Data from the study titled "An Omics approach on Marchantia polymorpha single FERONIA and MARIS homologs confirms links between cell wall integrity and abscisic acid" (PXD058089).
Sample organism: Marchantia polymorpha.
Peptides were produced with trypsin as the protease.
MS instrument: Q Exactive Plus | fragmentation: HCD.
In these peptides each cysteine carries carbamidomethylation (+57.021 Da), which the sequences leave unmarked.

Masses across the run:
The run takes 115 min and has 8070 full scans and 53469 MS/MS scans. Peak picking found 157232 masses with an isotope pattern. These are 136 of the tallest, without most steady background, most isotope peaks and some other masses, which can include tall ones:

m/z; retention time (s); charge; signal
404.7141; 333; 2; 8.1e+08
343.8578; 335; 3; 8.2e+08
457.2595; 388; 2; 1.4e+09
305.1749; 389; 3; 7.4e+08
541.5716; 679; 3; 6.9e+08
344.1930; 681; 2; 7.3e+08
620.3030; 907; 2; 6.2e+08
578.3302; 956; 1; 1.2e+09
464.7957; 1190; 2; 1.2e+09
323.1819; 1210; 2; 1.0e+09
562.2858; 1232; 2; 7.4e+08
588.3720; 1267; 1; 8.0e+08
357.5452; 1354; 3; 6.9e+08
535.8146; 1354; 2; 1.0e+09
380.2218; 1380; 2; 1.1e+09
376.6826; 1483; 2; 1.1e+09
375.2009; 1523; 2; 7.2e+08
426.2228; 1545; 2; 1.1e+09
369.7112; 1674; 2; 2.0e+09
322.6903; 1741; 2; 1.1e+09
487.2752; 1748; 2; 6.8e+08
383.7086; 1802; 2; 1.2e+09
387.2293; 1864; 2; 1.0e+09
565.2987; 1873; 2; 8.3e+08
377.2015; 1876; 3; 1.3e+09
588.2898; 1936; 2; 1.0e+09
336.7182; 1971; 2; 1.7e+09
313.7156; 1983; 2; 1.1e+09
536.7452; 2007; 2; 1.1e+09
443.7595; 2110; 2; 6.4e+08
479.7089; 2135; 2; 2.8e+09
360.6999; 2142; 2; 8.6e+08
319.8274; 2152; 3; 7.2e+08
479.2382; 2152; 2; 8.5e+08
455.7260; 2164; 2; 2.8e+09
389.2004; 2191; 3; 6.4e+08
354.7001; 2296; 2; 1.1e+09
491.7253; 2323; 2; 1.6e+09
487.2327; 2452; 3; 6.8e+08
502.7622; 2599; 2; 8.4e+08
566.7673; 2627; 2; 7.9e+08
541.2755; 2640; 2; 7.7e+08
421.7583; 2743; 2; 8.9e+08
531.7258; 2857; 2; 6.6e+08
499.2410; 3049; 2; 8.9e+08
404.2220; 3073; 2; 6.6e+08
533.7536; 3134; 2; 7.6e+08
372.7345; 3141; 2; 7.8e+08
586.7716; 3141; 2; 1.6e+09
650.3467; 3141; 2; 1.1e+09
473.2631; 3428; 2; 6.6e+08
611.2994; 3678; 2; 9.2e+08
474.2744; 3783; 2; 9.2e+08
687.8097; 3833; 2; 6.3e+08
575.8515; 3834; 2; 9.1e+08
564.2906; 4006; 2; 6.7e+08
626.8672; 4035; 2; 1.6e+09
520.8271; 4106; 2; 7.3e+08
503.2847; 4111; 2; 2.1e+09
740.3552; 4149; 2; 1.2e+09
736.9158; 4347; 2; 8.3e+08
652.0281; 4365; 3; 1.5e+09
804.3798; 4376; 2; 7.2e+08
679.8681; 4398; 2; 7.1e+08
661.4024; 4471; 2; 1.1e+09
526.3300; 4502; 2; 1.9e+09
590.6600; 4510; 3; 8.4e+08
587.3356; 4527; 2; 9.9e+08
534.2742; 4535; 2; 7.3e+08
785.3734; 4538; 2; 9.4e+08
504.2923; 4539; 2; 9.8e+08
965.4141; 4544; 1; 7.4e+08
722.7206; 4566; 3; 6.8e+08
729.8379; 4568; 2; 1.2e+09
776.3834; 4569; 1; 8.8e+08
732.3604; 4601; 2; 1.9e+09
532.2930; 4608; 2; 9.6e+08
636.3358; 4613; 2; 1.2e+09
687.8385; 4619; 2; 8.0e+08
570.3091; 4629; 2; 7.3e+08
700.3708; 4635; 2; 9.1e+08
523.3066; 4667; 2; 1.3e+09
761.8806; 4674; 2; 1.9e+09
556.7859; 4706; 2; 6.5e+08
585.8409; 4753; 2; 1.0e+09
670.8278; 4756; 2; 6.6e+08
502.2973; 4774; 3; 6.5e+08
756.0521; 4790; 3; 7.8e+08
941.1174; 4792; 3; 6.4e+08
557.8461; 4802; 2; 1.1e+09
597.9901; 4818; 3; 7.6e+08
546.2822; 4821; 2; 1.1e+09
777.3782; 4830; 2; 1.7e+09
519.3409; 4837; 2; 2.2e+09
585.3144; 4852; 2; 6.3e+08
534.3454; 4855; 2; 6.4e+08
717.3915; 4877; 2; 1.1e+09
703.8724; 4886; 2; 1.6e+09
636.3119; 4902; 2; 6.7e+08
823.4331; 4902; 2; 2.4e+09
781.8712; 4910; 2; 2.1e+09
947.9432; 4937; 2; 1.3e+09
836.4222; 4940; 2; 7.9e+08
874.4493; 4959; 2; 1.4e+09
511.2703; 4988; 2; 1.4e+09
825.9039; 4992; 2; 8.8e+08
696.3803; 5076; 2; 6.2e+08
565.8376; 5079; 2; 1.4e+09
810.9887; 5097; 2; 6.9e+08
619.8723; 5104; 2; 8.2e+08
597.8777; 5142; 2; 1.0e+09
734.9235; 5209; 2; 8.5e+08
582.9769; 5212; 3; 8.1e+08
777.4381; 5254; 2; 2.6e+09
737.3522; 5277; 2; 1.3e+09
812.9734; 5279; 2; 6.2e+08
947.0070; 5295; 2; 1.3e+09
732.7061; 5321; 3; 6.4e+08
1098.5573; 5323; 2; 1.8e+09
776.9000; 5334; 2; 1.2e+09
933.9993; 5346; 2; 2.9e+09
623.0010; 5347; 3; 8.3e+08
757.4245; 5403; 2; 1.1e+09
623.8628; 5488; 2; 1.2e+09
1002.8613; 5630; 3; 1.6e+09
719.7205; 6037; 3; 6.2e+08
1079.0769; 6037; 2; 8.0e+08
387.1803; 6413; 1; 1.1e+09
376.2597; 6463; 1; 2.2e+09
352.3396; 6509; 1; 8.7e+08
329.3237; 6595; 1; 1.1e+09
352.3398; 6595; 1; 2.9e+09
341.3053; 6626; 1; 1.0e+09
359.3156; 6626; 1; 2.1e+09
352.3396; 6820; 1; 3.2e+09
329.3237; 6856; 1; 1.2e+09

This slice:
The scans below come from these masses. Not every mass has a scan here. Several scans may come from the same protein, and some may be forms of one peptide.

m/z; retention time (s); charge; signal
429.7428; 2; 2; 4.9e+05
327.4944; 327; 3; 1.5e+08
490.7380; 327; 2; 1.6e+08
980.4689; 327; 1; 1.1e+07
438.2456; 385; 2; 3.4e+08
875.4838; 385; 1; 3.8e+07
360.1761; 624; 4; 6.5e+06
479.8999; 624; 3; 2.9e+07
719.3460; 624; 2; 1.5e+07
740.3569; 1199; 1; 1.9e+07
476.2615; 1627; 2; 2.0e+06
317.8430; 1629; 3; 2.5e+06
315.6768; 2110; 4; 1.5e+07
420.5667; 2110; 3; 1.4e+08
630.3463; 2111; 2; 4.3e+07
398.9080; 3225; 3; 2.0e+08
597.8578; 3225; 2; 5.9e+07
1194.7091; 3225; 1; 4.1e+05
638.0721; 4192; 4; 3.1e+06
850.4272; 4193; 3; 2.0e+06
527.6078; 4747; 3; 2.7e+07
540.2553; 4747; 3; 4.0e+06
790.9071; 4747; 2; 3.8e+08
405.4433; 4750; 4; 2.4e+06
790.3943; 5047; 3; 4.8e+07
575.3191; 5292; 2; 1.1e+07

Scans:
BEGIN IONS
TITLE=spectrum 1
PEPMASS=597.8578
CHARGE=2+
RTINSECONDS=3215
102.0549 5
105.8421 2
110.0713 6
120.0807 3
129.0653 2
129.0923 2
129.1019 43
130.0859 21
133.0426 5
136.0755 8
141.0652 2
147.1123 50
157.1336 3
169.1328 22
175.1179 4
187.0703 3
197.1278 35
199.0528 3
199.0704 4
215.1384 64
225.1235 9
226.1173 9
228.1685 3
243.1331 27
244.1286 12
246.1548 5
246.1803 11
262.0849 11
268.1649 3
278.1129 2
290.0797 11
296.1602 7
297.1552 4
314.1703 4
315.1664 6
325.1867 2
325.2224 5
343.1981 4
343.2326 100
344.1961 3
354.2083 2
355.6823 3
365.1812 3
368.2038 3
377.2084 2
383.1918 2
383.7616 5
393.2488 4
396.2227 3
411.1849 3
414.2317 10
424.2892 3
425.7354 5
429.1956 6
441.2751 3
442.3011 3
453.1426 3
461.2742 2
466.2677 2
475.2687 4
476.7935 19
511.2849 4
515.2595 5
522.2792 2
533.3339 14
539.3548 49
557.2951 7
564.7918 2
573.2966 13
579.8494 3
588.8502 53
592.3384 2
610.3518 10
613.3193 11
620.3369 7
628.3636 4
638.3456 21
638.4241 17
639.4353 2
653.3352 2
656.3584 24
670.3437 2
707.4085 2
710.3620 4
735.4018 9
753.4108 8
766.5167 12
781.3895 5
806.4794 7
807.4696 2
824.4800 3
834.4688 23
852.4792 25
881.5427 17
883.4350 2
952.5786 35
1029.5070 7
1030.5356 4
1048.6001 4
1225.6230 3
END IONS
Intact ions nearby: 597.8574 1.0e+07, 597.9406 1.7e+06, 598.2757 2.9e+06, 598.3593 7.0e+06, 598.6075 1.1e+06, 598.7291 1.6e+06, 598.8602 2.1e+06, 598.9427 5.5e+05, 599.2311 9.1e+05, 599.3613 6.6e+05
Top hit: ELADKVPVPVK
Certainty: 99%
Annotated peaks: 102.0549 = a1; 129.1019 = y1-H2O; 130.0859 = y1-NH3; 147.1123 = y1; 169.1328 = internal VP-CO; 187.0703 = internal AD; 197.1278 = internal VP; 215.1384 = a2; 225.1235 = b2-H2O; 228.1685 = y2-H2O; 243.1331 = b2; 244.1286 = internal DK; 246.1803 = y2; 296.1602 = b3-H2O; 314.1703 = b3; 315.1664 = internal ADK; 325.2224 = y3-H2O; 343.1981 = internal DKV; 343.2326 = y3; 368.2038 = b7-H2O^2; 377.2084 = b7^2; 383.7616 = y7^2; 393.2488 = internal VPVP; 411.1849 = b4-H2O; 414.2317 = internal ADKV; 424.2892 = y4-H2O; 429.1956 = b4; 441.2751 = y8^2; 442.3011 = y4; 466.2677 = b9-H2O^2; 475.2687 = b9^2; 476.7935 = y9^2; 533.3339 = y10^2; 539.3548 = y5; 557.2951 = b5; 588.8502 = prec-H2O^2; 628.3636 = a6; 638.3456 = b6-H2O; 638.4241 = y6; 656.3584 = b6; 735.4018 = b7-H2O; 753.4108 = b7; 766.5167 = y7; 824.4800 = a8; 834.4688 = b8-H2O; 852.4792 = b8; 881.5427 = y8; 952.5786 = y9; 1048.6001 = b10

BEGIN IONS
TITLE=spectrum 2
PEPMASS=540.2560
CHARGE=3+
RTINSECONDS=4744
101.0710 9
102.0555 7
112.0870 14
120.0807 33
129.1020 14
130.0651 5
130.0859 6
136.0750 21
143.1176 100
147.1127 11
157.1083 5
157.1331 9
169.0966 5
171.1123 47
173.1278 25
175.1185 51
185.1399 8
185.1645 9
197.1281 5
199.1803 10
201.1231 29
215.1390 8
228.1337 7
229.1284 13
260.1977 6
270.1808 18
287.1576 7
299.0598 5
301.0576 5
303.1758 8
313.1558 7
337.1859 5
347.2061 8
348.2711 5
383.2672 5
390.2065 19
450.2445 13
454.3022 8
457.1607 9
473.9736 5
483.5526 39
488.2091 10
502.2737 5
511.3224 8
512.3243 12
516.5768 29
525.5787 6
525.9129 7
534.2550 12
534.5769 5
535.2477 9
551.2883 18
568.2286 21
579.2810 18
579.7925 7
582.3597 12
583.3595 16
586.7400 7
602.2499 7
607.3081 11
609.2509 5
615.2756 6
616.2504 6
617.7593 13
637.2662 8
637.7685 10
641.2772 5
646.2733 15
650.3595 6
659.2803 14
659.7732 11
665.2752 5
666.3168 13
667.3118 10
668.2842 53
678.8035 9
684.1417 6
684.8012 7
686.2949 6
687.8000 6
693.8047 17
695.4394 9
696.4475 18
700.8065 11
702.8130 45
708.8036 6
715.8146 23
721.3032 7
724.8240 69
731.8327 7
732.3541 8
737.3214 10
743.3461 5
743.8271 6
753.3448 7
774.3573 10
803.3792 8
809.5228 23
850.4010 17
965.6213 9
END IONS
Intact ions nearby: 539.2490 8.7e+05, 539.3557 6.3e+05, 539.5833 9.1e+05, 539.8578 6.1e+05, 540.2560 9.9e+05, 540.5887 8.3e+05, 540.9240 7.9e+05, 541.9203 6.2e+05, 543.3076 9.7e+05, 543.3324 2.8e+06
Top hit: AVITVPAYFNDSQR, carrying a calcium ion in place of two protons (+37.947 Da) at an undetermined site
Certainty: 90%
Annotated peaks: 101.0710 = imm. Q; 112.0870 = imm. R-NH3; 120.0807 = imm. F; 136.0750 = imm. Y; 143.1176 = a2; 157.1083 = y1-H2O; 171.1123 = b2; 175.1185 = y1; 303.1758 = y2; 390.2065 = y3; 483.5526 = y12^3; 516.5768 = y13^3; 534.2550 = prec-H2O^3; 534.5769 = prec-NH3^3; 568.2286 = y9^2; 609.2509 = y10-NH3^2; 617.7593 = y10^2; 659.2803 = y11-H2O^2; 659.7732 = y11-NH3^2; 668.2842 = y11^2; 715.8146 = y12-H2O^2; 724.8240 = y12^2; 774.3573 = y13^2

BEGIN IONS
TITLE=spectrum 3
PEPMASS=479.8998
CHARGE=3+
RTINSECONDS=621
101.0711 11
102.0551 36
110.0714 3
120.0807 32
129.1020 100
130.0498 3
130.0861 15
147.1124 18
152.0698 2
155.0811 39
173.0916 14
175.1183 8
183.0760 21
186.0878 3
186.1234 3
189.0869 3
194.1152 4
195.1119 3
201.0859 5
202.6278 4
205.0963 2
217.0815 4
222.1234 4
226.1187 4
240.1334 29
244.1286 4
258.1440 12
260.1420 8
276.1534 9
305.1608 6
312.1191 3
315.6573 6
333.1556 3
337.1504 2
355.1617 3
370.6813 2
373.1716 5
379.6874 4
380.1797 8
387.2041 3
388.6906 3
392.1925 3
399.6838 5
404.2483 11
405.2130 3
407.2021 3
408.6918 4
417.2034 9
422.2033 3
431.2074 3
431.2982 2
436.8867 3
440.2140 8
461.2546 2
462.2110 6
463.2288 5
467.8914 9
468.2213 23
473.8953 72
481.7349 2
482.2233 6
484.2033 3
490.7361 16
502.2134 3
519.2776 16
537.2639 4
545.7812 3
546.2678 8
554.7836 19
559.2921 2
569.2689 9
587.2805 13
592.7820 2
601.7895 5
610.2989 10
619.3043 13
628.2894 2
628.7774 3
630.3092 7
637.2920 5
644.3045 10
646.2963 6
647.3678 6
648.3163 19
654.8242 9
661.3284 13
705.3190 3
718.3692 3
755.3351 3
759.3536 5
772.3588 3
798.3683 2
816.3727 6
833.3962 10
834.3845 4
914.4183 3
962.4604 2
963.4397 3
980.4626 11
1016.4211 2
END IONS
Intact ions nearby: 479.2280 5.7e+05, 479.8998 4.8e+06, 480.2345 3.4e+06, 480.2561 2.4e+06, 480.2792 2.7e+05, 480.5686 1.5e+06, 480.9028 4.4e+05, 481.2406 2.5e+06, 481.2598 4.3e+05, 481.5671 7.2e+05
Top hit: EAEKFGQEDKEK
Certainty: 99%
Annotated peaks: 101.0711 = imm. Q; 102.0551 = a1; 120.0807 = imm. F; 129.1020 = y1-H2O; 130.0861 = y1-NH3; 147.1124 = y1; 173.0916 = a2; 183.0760 = b2-H2O; 186.0878 = internal GQ; 194.1152 = y3-NH3^2; 201.0859 = b2; 202.6278 = y3^2; 205.0963 = internal FG; 244.1286 = internal DK; 258.1440 = y2-H2O; 260.1420 = y4^2; 276.1534 = y2; 312.1191 = b3-H2O; 315.6573 = y5-H2O^2; 333.1556 = internal FGQ; 355.1617 = internal EDK-H2O; 373.1716 = internal EDK; 379.6874 = y6-H2O^2; 380.1797 = y6-NH3^2; 387.2041 = internal EKF-H2O; 388.6906 = y6^2; 404.2483 = y3; 405.2130 = internal EKF; 408.6918 = y7-NH3^2; 417.2034 = y7^2; 436.8867 = y11^3; 440.2140 = b4-H2O; 473.8953 = prec-H2O^3; 481.7349 = y8-H2O^2; 482.2233 = y8-NH3^2; 490.7361 = y8^2; 502.2134 = internal EDKE; 519.2776 = y4; 545.7812 = y9-H2O^2; 546.2678 = y9-NH3^2; 554.7836 = y9^2; 587.2805 = b5-H2O; 610.2989 = y10-H2O^2; 619.3043 = y10^2; 630.3092 = y5-H2O; 637.2920 = b11-H2O^2; 644.3045 = b6-H2O; 646.2963 = b11^2; 648.3163 = y5; 654.8242 = y11^2; 759.3536 = y6-NH3; 772.3588 = b7-H2O; 816.3727 = y7-NH3; 833.3962 = y7; 962.4604 = y8-H2O; 963.4397 = y8-NH3; 980.4626 = y8; 1016.4211 = b9-H2O

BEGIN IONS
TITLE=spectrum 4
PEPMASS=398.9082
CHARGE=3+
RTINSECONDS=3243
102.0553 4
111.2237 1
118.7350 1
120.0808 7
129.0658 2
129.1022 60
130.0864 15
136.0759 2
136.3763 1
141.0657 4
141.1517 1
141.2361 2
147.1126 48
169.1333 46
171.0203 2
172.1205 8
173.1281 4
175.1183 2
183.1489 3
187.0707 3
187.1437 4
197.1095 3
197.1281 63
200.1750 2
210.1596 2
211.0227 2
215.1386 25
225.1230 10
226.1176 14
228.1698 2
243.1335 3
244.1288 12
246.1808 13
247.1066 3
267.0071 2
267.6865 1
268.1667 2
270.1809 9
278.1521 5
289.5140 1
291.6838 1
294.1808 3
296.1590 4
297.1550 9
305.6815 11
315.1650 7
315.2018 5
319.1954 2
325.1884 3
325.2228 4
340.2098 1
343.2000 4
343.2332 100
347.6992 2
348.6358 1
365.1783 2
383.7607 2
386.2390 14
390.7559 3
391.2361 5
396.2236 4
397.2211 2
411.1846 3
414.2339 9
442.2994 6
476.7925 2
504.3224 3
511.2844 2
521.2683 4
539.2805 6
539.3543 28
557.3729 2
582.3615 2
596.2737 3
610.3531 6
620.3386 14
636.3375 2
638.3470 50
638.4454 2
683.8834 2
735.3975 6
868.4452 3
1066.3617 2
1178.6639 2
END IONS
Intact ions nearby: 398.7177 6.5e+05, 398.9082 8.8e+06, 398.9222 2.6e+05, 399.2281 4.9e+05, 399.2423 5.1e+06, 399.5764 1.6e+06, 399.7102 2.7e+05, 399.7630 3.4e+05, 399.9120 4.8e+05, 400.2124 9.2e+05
The same neutral mass as scan 1, at another charge and at about the same time. Shared peaks include scan 1's b2, y1, y2, y3, y4, y5, y7^2 and y9^2.
Top hit: ELADKVPVPVK
Certainty: 99%
Annotated peaks: 102.0553 = a1; 129.1022 = y1-H2O; 130.0864 = y1-NH3; 147.1126 = y1; 169.1333 = internal VP-CO; 172.1205 = y3^2; 187.0707 = internal AD; 197.1281 = internal VP; 215.1386 = a2; 225.1230 = b2-H2O; 228.1698 = y2-H2O; 243.1335 = b2; 244.1288 = internal DK; 246.1808 = y2; 270.1809 = y5^2; 294.1808 = internal PVP; 296.1590 = b3-H2O; 315.1650 = internal ADK; 325.2228 = y3-H2O; 343.2000 = internal DKV; 343.2332 = y3; 383.7607 = y7^2; 411.1846 = b4-H2O; 414.2339 = internal ADKV; 442.2994 = y4; 476.7925 = y9^2; 539.2805 = b5-H2O; 539.3543 = y5; 638.3470 = b6-H2O; 735.3975 = b7-H2O

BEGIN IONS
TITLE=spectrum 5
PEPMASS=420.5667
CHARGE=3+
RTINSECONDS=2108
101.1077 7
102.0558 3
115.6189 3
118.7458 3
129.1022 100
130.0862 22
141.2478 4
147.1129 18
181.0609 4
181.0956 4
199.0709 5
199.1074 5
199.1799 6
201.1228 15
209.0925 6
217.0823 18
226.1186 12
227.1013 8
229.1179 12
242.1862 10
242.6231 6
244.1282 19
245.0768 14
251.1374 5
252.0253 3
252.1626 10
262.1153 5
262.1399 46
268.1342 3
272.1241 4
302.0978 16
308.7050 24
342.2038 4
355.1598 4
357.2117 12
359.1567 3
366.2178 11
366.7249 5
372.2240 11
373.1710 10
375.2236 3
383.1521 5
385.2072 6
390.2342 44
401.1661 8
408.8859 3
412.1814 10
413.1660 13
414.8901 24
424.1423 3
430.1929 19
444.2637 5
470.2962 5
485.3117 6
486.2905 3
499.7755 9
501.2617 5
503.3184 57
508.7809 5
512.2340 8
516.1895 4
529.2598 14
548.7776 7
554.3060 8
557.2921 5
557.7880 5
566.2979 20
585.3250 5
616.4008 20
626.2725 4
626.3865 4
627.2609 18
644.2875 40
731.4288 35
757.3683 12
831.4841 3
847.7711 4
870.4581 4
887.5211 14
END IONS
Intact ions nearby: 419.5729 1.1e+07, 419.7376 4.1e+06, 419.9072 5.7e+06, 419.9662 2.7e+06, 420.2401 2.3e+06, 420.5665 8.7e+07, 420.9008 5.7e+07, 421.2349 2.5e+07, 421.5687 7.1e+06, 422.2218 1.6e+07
Top hit: KDEGVDLLKDK
Certainty: 99%
Annotated peaks: 101.1077 = a1; 102.0558 = imm. E; 129.1022 = y1-H2O; 130.0862 = y1-NH3; 147.1129 = y1; 201.1228 = internal DL-CO; 217.0823 = internal DE-CO; 226.1186 = b2-H2O; 227.1013 = b2-NH3; 229.1179 = internal DL; 242.1862 = internal LK; 244.1282 = b2; 245.0768 = internal DE; 252.1626 = y4^2; 262.1399 = y2; 272.1241 = internal GVD; 302.0978 = internal DEG; 308.7050 = y5^2; 342.2038 = internal DLL; 355.1598 = b3-H2O; 357.2117 = y6-H2O^2; 366.2178 = y6^2; 372.2240 = y3-H2O; 373.1710 = b3; 385.2072 = internal GVDL; 390.2342 = y3; 401.1661 = internal DEGV; 412.1814 = b4-H2O; 413.1660 = b4-NH3; 414.8901 = prec-NH3^3; 430.1929 = b4; 444.2637 = y8^2; 470.2962 = internal DLLK; 485.3117 = y4-H2O; 486.2905 = y4-NH3; 499.7755 = b9^2; 503.3184 = y4; 508.7809 = y9^2; 512.2340 = b5-NH3; 529.2598 = b5; 548.7776 = b10-NH3^2; 557.2921 = b10^2; 557.7880 = y10-NH3^2; 566.2979 = y10^2; 616.4008 = y5; 626.2725 = b6-H2O; 627.2609 = b6-NH3; 644.2875 = b6; 731.4288 = y6; 757.3683 = b7; 870.4581 = b8; 887.5211 = y8

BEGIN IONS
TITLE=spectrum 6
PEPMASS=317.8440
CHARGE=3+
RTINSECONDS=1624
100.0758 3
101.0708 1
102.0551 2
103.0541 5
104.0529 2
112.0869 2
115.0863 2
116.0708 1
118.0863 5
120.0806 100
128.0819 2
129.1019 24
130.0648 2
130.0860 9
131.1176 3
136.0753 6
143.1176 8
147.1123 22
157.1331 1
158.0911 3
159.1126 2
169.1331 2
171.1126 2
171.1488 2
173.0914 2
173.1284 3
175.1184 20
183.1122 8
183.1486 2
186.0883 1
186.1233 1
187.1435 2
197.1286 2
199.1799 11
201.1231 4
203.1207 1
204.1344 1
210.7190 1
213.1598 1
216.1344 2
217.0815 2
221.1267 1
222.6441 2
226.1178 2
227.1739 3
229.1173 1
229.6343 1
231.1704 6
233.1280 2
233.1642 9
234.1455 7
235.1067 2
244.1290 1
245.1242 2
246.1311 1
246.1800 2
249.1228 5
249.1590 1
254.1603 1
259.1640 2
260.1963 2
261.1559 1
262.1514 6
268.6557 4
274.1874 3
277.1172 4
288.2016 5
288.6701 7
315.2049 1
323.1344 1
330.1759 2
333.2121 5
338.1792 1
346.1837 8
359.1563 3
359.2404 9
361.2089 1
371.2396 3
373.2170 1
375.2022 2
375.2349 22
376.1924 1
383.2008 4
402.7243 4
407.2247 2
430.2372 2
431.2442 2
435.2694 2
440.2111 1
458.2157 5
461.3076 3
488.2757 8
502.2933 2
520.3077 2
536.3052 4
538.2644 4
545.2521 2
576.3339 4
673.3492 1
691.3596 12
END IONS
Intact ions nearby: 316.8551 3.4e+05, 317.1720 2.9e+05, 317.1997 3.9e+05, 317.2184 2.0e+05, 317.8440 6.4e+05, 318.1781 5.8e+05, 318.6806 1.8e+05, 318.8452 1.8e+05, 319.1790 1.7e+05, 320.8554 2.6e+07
Top hit: FLN[+0.9840]DKVSK
Certainty: 99%
Annotated peaks: 120.0806 = imm. F; 129.1019 = y1-H2O; 130.0860 = y1-NH3; 147.1123 = y1; 201.1231 = internal LN[+0.9840]-CO; 216.1344 = y2-H2O; 222.6441 = y4-NH3^2; 229.1173 = internal LN[+0.9840]; 233.1642 = a2; 234.1455 = y2; 244.1290 = internal DK; 261.1559 = b2; 288.6701 = y5^2; 315.2049 = y3-H2O; 333.2121 = y3; 346.1837 = y6^2; 359.1563 = b3-NH3; 402.7243 = y7^2; 461.3076 = y4; 576.3339 = y5; 673.3492 = y6-H2O; 691.3596 = y6

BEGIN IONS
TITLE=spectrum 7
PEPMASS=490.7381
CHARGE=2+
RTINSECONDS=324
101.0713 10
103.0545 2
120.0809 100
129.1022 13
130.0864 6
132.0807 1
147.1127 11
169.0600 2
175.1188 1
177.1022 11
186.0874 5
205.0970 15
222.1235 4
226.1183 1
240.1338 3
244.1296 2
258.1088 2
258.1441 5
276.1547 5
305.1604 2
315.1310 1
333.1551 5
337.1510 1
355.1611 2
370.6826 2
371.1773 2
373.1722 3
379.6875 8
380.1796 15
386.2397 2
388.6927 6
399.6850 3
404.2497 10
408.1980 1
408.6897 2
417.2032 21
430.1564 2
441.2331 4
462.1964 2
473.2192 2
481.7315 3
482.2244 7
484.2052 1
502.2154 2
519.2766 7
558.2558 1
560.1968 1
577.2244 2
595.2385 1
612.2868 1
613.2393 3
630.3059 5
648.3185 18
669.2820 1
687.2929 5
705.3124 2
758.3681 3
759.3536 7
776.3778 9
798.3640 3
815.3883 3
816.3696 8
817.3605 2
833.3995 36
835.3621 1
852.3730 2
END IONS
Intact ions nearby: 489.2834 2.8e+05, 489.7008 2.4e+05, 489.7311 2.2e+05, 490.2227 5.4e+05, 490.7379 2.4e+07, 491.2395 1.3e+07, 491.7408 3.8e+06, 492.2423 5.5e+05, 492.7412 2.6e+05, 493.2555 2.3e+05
Compared with scan 3, the neutral mass is about 457.22 Da lighter. Shared peaks include scan 3's y1, y2, y3, y4, y5, y6^2, y7 and y7^2.
Top hit: FGQEDKEK
Certainty: 99%
Annotated peaks: 101.0713 = imm. Q; 120.0809 = imm. F; 129.1022 = y1-H2O; 130.0864 = y1-NH3; 147.1127 = y1; 177.1022 = a2; 186.0874 = internal GQ; 205.0970 = b2; 244.1296 = internal DK; 258.1088 = internal QE; 258.1441 = y2-H2O; 276.1547 = y2; 305.1604 = a3; 315.1310 = internal GQE; 333.1551 = b3; 355.1611 = internal EDK-H2O; 373.1722 = internal EDK; 379.6875 = y6-H2O^2; 380.1796 = y6-NH3^2; 386.2397 = y3-H2O; 388.6927 = y6^2; 404.2497 = y3; 408.1980 = y7-H2O^2; 408.6897 = y7-NH3^2; 417.2032 = y7^2; 430.1564 = internal GQED; 462.1964 = b4; 481.7315 = prec-H2O^2; 482.2244 = prec-NH3^2; 502.2154 = internal EDKE; 519.2766 = y4; 560.1968 = b5-NH3; 577.2244 = b5; 630.3059 = y5-H2O; 648.3185 = y5; 705.3124 = b6; 758.3681 = y6-H2O; 759.3536 = y6-NH3; 776.3778 = y6; 815.3883 = y7-H2O; 816.3696 = y7-NH3; 833.3995 = y7

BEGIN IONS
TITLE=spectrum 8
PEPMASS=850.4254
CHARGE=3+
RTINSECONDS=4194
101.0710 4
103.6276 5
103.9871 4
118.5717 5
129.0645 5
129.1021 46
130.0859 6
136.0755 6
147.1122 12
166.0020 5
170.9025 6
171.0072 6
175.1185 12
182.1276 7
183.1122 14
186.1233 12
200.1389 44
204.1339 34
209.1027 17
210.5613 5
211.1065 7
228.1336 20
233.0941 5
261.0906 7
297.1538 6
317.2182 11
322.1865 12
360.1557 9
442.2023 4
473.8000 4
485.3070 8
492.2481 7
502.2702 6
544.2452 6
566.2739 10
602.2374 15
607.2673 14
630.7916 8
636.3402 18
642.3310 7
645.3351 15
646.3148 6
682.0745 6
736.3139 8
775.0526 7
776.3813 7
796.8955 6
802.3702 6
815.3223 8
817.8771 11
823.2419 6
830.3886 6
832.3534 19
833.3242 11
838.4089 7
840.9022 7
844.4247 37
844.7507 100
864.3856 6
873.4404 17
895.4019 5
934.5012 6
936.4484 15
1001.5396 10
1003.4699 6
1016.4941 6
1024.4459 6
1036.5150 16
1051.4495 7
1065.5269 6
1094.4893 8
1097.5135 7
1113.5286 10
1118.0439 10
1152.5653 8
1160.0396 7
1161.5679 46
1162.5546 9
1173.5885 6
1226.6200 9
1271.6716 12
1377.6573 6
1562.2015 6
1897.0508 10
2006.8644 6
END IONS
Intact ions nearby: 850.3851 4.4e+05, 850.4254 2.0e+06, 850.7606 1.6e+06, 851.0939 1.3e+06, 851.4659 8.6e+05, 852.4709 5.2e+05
Top hit: QVSYTVVRDDN[+0.9840]GNVKLDCPAIGK
Certainty: 90%
Annotated peaks: 101.0710 = a1; 129.1021 = y1-H2O; 130.0859 = y1-NH3; 136.0755 = imm. Y; 147.1122 = y1; 186.1233 = y2-H2O; 200.1389 = a2; 204.1339 = y2; 211.1065 = b2-NH3; 228.1336 = b2; 297.1538 = b3-H2O; 317.2182 = y3; 485.3070 = y5; 630.7916 = b11-H2O^2; 636.3402 = y12^2; 645.3351 = y6; 844.4247 = prec-H2O^3; 844.7507 = prec-NH3^3; 873.4404 = y8; 1001.5396 = y9; 1036.5150 = y19^2; 1118.0439 = y20^2; 1152.5653 = y21-H2O^2; 1161.5679 = y21^2; 1271.6716 = y12

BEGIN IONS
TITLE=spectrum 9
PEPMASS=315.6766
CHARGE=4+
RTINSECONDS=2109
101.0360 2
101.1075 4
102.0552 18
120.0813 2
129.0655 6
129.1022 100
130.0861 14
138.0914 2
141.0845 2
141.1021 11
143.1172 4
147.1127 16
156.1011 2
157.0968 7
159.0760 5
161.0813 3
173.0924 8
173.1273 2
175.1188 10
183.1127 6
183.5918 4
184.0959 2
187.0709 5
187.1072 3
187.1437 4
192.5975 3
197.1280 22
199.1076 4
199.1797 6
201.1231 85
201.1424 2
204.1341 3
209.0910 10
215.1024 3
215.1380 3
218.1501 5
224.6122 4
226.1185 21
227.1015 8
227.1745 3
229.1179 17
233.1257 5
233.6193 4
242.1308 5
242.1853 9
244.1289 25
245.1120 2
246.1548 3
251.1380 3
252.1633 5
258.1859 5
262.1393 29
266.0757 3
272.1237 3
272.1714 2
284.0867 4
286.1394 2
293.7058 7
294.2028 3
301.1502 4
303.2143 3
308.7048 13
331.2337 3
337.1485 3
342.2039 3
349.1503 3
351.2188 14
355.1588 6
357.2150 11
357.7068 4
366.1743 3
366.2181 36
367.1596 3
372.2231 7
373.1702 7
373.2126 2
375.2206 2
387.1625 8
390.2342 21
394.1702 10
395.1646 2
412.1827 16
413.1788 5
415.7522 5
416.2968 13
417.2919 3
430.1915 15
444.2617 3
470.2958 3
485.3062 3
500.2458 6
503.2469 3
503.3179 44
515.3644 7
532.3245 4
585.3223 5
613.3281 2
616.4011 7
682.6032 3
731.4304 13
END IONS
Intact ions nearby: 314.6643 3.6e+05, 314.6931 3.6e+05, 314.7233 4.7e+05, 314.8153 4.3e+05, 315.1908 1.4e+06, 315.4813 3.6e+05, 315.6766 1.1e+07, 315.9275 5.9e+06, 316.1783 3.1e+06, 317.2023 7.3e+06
The same neutral mass as scan 5, in a different charge state and at about the same time. Recurring here: that scan's y3, y4, y4^2, y5, y5^2, y6, y6^2 and y8^2.
Top hit: KDEGVDLLKDK
Certainty: 99%
Annotated peaks: 101.1075 = a1; 102.0552 = imm. E; 129.1022 = y1-H2O; 130.0861 = y1-NH3; 147.1127 = y1; 187.1072 = y3-NH3^2; 226.1185 = b2-H2O; 227.1015 = b2-NH3; 244.1289 = b2; 245.1120 = y2-NH3; 252.1633 = y4^2; 262.1393 = y2; 272.1237 = internal GVD; 286.1394 = internal EGV; 308.7048 = y5^2; 342.2039 = internal DLL; 355.1588 = b3-H2O; 357.2150 = y6-H2O^2; 357.7068 = y6-NH3^2; 366.2181 = y6^2; 372.2231 = y3-H2O; 373.1702 = b3; 390.2342 = y3; 412.1827 = b4-H2O; 415.7522 = y7^2; 430.1915 = b4; 444.2617 = y8^2; 470.2958 = internal DLLK; 485.3062 = y4-H2O; 503.3179 = y4; 616.4011 = y5; 731.4304 = y6

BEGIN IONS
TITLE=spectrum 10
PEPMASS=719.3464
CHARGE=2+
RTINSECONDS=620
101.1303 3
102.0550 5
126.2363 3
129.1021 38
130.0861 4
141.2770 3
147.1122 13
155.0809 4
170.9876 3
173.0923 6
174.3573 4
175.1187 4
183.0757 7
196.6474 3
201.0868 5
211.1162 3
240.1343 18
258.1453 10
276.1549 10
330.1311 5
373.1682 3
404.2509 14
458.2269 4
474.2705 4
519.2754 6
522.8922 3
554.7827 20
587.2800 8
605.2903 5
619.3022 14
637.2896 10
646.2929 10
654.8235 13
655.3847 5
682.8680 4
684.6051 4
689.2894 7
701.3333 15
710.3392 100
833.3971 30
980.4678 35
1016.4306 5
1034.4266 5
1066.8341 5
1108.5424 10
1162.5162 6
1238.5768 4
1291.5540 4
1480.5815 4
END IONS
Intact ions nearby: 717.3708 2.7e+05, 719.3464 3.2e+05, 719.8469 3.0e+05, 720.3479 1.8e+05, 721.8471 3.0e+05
The same neutral mass as scan 3, in a different charge state and at about the same time. Recurring here: that scan's y2, y3, y4, y7, y8, y9^2, y10^2 and y11^2.
Top hit: EAEKFGQEDKEK
Certainty: 99%
Annotated peaks: 102.0550 = a1; 129.1021 = y1-H2O; 130.0861 = y1-NH3; 147.1122 = y1; 173.0923 = a2; 183.0757 = b2-H2O; 201.0868 = b2; 258.1453 = y2-H2O; 276.1549 = y2; 330.1311 = b3; 373.1682 = internal EDK; 404.2509 = y3; 458.2269 = b4; 519.2754 = y4; 554.7827 = y9^2; 587.2800 = b5-H2O; 605.2903 = b5; 619.3022 = y10^2; 637.2896 = b11-H2O^2; 646.2929 = b11^2; 654.8235 = y11^2; 710.3392 = prec-H2O^2; 833.3971 = y7; 980.4678 = y8; 1016.4306 = b9-H2O; 1034.4266 = b9; 1108.5424 = y9; 1162.5162 = b10

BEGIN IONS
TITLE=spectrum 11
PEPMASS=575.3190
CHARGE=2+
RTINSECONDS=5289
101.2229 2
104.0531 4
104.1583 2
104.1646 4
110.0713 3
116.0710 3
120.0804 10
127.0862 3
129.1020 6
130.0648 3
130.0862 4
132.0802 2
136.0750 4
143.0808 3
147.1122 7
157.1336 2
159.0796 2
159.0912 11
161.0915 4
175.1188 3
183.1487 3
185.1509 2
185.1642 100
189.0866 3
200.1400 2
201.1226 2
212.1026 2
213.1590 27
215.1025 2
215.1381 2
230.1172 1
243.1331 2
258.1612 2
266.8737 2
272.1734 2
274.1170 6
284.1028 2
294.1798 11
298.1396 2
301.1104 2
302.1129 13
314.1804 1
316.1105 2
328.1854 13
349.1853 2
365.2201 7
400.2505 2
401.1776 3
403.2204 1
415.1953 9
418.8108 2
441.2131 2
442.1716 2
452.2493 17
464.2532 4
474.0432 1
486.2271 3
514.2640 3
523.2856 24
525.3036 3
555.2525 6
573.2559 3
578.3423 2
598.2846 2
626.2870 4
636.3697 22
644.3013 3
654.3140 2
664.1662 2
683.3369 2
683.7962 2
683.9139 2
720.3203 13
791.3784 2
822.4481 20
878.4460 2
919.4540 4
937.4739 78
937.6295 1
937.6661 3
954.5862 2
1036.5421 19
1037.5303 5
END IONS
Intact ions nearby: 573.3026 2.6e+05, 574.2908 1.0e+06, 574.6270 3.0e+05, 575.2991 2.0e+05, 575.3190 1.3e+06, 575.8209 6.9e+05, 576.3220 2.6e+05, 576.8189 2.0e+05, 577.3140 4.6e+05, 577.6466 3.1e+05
Top hit: IVDWLASAFK
Certainty: 99%
Annotated peaks: 120.0804 = imm. F; 129.1020 = y1-H2O; 130.0862 = y1-NH3; 147.1122 = y1; 159.0912 = imm. W; 185.1642 = a2; 213.1590 = b2; 215.1025 = internal VD; 274.1170 = internal DW-CO; 294.1798 = y2; 302.1129 = internal DW; 328.1854 = b3; 365.2201 = y3; 401.1776 = internal VDW; 415.1953 = internal DWL; 452.2493 = y4; 514.2640 = b4; 523.2856 = y5; 636.3697 = y6; 822.4481 = y7; 937.4739 = y8; 1036.5421 = y9

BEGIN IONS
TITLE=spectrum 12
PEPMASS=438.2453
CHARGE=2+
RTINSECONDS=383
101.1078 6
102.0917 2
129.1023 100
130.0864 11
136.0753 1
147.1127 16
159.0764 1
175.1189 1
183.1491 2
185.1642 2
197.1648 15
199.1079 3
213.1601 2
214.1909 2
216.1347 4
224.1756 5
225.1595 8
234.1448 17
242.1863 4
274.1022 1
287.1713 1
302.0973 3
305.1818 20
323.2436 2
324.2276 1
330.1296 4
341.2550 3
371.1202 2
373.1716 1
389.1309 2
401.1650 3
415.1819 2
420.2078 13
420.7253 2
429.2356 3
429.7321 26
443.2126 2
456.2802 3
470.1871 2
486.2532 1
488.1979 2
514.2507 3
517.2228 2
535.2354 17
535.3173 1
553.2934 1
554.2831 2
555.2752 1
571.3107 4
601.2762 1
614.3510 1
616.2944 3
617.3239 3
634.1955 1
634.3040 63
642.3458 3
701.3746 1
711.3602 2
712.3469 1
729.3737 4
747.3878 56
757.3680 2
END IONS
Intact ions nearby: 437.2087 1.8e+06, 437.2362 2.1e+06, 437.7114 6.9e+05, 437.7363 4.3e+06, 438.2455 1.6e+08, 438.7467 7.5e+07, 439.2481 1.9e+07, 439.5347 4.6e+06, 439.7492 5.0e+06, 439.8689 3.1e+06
Top hit: KLVDDASK
Certainty: 99%
Annotated peaks: 101.1078 = a1; 129.1023 = y1-H2O; 130.0864 = y1-NH3; 147.1127 = y1; 159.0764 = internal AS; 185.1642 = internal LV-CO; 213.1601 = internal LV; 214.1909 = a2; 216.1347 = y2-H2O; 224.1756 = b2-H2O; 225.1595 = b2-NH3; 234.1448 = y2; 242.1863 = b2; 274.1022 = internal DAS; 287.1713 = y3-H2O; 302.0973 = internal DDA; 305.1818 = y3; 323.2436 = b3-H2O; 324.2276 = b3-NH3; 330.1296 = internal VDD; 341.2550 = b3; 389.1309 = internal DDAS; 401.1650 = internal VDDA; 420.2078 = y4; 429.2356 = prec-H2O^2; 429.7321 = prec-NH3^2; 443.2126 = internal LVDD; 456.2802 = b4; 517.2228 = y5-H2O; 535.2354 = y5; 553.2934 = b5-H2O; 554.2831 = b5-NH3; 571.3107 = b5; 614.3510 = a6; 616.2944 = y6-H2O; 634.3040 = y6; 642.3458 = b6; 711.3602 = b7-H2O; 712.3469 = b7-NH3; 729.3737 = b7; 747.3878 = y7

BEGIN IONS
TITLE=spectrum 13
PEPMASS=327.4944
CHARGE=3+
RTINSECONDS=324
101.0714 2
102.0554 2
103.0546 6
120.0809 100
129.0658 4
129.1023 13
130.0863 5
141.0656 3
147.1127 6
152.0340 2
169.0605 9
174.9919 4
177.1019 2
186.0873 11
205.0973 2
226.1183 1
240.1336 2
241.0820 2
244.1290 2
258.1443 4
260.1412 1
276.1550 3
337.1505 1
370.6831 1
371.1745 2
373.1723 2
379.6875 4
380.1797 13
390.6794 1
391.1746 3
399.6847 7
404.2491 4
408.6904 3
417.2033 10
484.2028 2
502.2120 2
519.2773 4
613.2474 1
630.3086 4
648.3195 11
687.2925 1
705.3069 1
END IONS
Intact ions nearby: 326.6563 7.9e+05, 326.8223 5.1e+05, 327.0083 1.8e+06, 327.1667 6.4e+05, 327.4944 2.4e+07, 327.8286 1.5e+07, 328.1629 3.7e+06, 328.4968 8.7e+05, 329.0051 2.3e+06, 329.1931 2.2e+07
Same neutral mass as scan 7, at another charge and at about the same time. Shared peaks include scan 7's b2, y1, y2, y3, y4, y5 and y7^2.
Top hit: FGQEDKEK
Certainty: 99%
Annotated peaks: 101.0714 = imm. Q; 102.0554 = imm. E; 120.0809 = imm. F; 129.1023 = y1-H2O; 130.0863 = y1-NH3; 147.1127 = y1; 177.1019 = a2; 186.0873 = internal GQ; 205.0973 = b2; 244.1290 = internal DK; 258.1443 = y2-H2O; 260.1412 = y4^2; 276.1550 = y2; 373.1723 = internal EDK; 379.6875 = y6-H2O^2; 380.1797 = y6-NH3^2; 404.2491 = y3; 408.6904 = y7-NH3^2; 417.2033 = y7^2; 502.2120 = internal EDKE; 519.2773 = y4; 630.3086 = y5-H2O; 648.3195 = y5

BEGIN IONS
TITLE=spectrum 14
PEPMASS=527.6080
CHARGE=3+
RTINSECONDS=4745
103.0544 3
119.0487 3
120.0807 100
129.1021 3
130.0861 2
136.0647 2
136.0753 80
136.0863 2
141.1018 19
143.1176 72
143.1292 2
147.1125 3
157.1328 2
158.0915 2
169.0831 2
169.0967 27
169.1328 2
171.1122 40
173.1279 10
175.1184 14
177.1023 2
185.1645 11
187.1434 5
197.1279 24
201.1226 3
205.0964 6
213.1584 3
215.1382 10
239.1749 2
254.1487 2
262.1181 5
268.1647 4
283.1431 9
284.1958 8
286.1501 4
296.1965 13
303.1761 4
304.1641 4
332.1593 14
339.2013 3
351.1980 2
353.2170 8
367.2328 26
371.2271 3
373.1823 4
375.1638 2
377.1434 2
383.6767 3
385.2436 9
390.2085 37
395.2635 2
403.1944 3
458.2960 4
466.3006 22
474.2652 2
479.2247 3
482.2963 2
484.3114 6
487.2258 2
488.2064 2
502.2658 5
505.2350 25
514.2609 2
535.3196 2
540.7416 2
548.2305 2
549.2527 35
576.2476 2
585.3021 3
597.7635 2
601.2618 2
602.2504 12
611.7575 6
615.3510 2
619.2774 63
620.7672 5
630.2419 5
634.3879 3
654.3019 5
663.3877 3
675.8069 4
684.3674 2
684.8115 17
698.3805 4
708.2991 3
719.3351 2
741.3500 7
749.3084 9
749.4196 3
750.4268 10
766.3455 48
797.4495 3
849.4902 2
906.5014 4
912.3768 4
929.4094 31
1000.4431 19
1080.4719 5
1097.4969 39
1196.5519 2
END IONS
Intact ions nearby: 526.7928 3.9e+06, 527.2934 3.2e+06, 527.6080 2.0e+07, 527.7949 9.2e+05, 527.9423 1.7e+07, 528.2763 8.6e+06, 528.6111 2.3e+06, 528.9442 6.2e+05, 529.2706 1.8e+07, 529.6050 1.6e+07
Against scan 2, this peptide measures about 37.94 Da lighter. The peaks in common include that scan's b2, y1, y2 and y3. Shifted by that mass, divided by the ion's charge: scan 2's y9^2 to 549.2527.
Top hit: AVITVPAYFNDSQR
Certainty: 99%
Annotated peaks: 120.0807 = imm. F; 136.0753 = imm. Y; 141.1018 = internal PA-CO; 143.1176 = a2; 158.0915 = y1-NH3; 169.0967 = internal PA; 169.1328 = internal VP-CO; 171.1122 = b2; 173.1279 = internal TV-CO; 175.1184 = y1; 185.1645 = internal VI-CO; 187.1434 = internal IT-CO; 197.1279 = internal VP; 201.1226 = internal TV; 213.1584 = internal VI; 215.1382 = internal IT; 262.1181 = internal FN; 268.1647 = internal VPA; 284.1958 = b3; 286.1501 = y2-NH3; 303.1761 = y2; 332.1593 = internal PAY; 367.2328 = b4-H2O; 373.1823 = y3-NH3; 375.1638 = y6-NH3^2; 377.1434 = internal FND; 383.6767 = y6^2; 385.2436 = b4; 390.2085 = y3; 466.3006 = b5-H2O; 479.2247 = internal PAYF; 484.3114 = b5; 487.2258 = y4-H2O; 488.2064 = y4-NH3; 505.2350 = y4; 540.7416 = y9-NH3^2; 549.2527 = y9^2; 601.2618 = y5-H2O; 602.2504 = y5-NH3; 619.2774 = y5; 634.3879 = b7-H2O; 708.2991 = internal PAYFND; 766.3455 = y6; 797.4495 = b8-H2O; 912.3768 = y7-NH3; 929.4094 = y7; 1000.4431 = y8; 1080.4719 = y9-NH3; 1097.4969 = y9

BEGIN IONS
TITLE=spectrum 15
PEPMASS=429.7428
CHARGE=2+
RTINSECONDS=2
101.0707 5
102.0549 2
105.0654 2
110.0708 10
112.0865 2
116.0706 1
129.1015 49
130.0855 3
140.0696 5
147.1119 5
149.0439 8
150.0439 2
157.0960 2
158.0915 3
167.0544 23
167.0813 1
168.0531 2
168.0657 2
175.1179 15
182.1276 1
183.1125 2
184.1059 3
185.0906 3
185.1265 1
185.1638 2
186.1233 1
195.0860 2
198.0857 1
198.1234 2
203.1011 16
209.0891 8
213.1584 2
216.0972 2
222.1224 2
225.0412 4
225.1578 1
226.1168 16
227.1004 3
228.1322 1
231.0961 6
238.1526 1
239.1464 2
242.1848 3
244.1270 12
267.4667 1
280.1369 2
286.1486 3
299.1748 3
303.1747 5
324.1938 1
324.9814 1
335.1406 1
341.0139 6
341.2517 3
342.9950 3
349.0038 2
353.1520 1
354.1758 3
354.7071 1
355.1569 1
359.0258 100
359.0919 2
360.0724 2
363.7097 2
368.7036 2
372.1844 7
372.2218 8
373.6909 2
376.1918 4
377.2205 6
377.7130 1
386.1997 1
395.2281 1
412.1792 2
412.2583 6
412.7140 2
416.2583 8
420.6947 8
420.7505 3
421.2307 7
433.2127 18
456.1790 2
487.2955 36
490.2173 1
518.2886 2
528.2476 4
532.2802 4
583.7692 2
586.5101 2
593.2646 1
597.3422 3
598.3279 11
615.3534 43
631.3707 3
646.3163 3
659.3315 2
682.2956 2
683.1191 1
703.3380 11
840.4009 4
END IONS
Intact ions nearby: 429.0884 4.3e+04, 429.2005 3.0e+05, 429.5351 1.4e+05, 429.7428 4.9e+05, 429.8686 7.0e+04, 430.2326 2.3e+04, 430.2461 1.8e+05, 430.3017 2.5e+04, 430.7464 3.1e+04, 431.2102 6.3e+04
Top hit: DKQALQR
Certainty: 99%
Annotated peaks: 101.0707 = imm. Q; 112.0865 = imm. R-NH3; 158.0915 = y1-NH3; 175.1179 = y1; 226.1168 = b2-H2O; 227.1004 = b2-NH3; 244.1270 = b2; 286.1486 = y2-NH3; 303.1747 = y2; 354.1758 = b3-H2O; 355.1569 = b3-NH3; 363.7097 = y6-NH3^2; 372.1844 = b3; 416.2583 = y3; 421.2307 = prec-NH3^2; 487.2955 = y4; 598.3279 = y5-NH3; 615.3534 = y5

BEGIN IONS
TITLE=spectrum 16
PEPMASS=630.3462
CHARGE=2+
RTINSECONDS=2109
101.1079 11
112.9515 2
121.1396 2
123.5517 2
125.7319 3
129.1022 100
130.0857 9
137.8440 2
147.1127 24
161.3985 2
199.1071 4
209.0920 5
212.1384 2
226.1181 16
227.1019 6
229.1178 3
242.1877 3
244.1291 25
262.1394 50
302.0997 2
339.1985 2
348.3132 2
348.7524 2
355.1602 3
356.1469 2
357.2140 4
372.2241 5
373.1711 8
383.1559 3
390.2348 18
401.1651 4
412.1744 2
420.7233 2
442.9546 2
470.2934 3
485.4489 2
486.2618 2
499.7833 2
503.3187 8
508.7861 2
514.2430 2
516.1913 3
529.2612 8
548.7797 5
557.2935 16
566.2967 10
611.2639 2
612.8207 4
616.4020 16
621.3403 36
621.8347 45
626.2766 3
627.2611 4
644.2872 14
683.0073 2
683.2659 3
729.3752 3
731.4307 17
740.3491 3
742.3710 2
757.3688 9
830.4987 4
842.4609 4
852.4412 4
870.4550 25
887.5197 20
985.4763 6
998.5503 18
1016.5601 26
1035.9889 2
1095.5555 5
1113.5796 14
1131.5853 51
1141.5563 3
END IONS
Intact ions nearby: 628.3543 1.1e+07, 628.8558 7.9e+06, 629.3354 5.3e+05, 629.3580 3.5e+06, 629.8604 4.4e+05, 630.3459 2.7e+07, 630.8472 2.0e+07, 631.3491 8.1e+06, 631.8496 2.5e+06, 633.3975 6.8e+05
Same neutral mass as scan 5, in a different charge state and at about the same time. Recurring here: that scan's y2, y3, y4, y5, y6, y8, y9^2 and y10^2.
Top hit: KDEGVDLLKDK
Certainty: 99%
Annotated peaks: 101.1079 = a1; 129.1022 = y1-H2O; 130.0857 = y1-NH3; 147.1127 = y1; 226.1181 = b2-H2O; 227.1019 = b2-NH3; 229.1178 = internal DL; 242.1877 = internal LK; 244.1291 = b2; 262.1394 = y2; 302.0997 = internal DEG; 355.1602 = b3-H2O; 356.1469 = b3-NH3; 357.2140 = y6-H2O^2; 372.2241 = y3-H2O; 373.1711 = b3; 390.2348 = y3; 401.1651 = internal DEGV; 470.2934 = internal DLLK; 499.7833 = b9^2; 503.3187 = y4; 508.7861 = y9^2; 529.2612 = b5; 548.7797 = b10-NH3^2; 557.2935 = b10^2; 566.2967 = y10^2; 616.4020 = y5; 621.3403 = prec-H2O^2; 621.8347 = prec-NH3^2; 626.2766 = b6-H2O; 627.2611 = b6-NH3; 644.2872 = b6; 729.3752 = a7; 731.4307 = y6; 740.3491 = b7-NH3; 757.3688 = b7; 830.4987 = y7; 842.4609 = a8; 852.4412 = b8-H2O; 870.4550 = b8; 887.5197 = y8; 998.5503 = b9; 1016.5601 = y9; 1113.5796 = b10; 1131.5853 = y10

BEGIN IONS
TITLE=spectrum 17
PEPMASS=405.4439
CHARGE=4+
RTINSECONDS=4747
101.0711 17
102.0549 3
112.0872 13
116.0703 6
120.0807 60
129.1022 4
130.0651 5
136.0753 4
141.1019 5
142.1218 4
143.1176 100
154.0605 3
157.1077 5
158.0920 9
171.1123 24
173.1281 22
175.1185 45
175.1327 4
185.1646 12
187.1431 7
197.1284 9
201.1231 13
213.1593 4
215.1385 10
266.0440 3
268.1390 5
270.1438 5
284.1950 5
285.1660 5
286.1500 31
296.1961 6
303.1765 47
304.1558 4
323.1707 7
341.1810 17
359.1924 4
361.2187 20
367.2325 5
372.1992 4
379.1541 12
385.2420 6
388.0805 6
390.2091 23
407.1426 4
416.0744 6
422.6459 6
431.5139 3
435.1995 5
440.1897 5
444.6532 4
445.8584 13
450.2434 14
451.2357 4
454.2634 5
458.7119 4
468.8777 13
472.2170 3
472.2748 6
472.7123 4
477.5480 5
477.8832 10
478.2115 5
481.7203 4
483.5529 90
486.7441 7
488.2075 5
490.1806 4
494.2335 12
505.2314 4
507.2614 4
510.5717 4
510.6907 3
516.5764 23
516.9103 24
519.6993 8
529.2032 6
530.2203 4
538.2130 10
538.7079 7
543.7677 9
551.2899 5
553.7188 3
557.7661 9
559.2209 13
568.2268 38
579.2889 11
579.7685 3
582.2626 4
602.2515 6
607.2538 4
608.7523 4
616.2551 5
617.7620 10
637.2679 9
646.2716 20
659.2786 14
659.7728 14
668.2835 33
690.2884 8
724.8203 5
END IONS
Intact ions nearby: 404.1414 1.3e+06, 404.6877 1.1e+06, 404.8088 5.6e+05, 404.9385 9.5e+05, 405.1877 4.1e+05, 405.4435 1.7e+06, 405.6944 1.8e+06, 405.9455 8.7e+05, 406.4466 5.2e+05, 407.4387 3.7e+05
Same neutral mass as scan 2, at another charge and at about the same time. Shared peaks include that scan's b2, y1, y2, y3, y9^2, y10^2, y11^2 and y12^2.
Top hit: AVITVPAYFNDSQR, carrying a calcium ion in place of two protons (+37.947 Da) at an undetermined site
Certainty: 90%
Annotated peaks: 101.0711 = imm. Q; 112.0872 = imm. R-NH3; 120.0807 = imm. F; 136.0753 = imm. Y; 143.1176 = a2; 157.1077 = y1-H2O; 158.0920 = y1-NH3; 171.1123 = b2; 173.1281 = internal TV-CO; 175.1185 = y1; 185.1646 = internal VI-CO; 187.1431 = internal IT-CO; 197.1284 = internal VP; 201.1231 = internal TV; 213.1593 = internal VI; 215.1385 = internal IT; 284.1950 = b3; 285.1660 = y2-H2O; 286.1500 = y2-NH3; 303.1765 = y2; 367.2325 = b4-H2O; 372.1992 = y3-H2O; 385.2420 = b4; 390.2091 = y3; 510.6907 = y8-H2O^2; 519.6993 = y8^2; 559.2209 = y9-H2O^2; 568.2268 = y9^2; 608.7523 = y10-H2O^2; 617.7620 = y10^2; 659.2786 = y11-H2O^2; 659.7728 = y11-NH3^2; 668.2835 = y11^2; 724.8203 = y12^2

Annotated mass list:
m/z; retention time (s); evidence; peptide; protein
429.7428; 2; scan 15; DKQALQR; Uncharacterized protein (A0A176WKT2)
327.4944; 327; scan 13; FGQEDKEK; Uncharacterized protein (A0A176WKT2)
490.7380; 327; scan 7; FGQEDKEK; Uncharacterized protein (A0A176WKT2)
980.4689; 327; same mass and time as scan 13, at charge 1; FGQEDKEK; Uncharacterized protein (A0A176WKT2)
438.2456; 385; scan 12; KLVDDASK; Uncharacterized protein (A0A176WKT2)
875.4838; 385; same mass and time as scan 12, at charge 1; KLVDDASK; Uncharacterized protein (A0A176WKT2)
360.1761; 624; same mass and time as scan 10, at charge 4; EAEKFGQEDKEK; Uncharacterized protein (A0A176WKT2)
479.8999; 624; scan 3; EAEKFGQEDKEK; Uncharacterized protein (A0A176WKT2)
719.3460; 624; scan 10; EAEKFGQEDKEK; Uncharacterized protein (A0A176WKT2)
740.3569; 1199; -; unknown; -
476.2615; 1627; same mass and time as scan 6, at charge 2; FLN[+0.9840]DKVSK; Uncharacterized protein (A0A176WKT2)
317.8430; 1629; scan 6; FLN[+0.9840]DKVSK; Uncharacterized protein (A0A176WKT2)
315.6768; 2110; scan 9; KDEGVDLLKDK; Uncharacterized protein (A0A176WKT2)
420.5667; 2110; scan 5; KDEGVDLLKDK; Uncharacterized protein (A0A176WKT2)
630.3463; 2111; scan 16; KDEGVDLLKDK; Uncharacterized protein (A0A176WKT2)
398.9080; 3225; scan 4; ELADKVPVPVK; Uncharacterized protein (A0A176WKT2)
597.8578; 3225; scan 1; ELADKVPVPVK; Uncharacterized protein (A0A176WKT2)
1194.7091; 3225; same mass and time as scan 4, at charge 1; ELADKVPVPVK; Uncharacterized protein (A0A176WKT2)
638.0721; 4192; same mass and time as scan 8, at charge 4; QVSYTVVRDDN[+0.9840]GNVKLDCPAIGK; Uncharacterized protein (A0A176WKT2)
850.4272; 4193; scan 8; QVSYTVVRDDN[+0.9840]GNVKLDCPAIGK; Uncharacterized protein (A0A176WKT2)
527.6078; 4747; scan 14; AVITVPAYFNDSQR; Uncharacterized protein (A0A176WKT2)
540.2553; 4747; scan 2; AVITVPAYFNDSQR + a calcium ion in place of two protons (+37.947 Da) (site open); Uncharacterized protein (A0A176WKT2)
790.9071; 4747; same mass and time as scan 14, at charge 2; AVITVPAYFNDSQR; Uncharacterized protein (A0A176WKT2)
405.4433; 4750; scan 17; AVITVPAYFNDSQR and a calcium ion in place of two protons (+37.947 Da), position not fixed by the fragments; Uncharacterized protein (A0A176WKT2)
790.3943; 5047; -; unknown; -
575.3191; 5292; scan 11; IVDWLASAFK; Uncharacterized protein (A0A176WKT2)

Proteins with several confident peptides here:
- Scans 1, 2, 3, 4, 5, 6, 7, 8, 9, 10, 11, 12, 13, 14, 15, 16 and 17: 10 peptides of Uncharacterized protein (AXG93_1409s1230, A0A176WKT2). These scans cover residues 161-183, 197-226, 306-331, 588-599 and 622-632 of its 711 residues.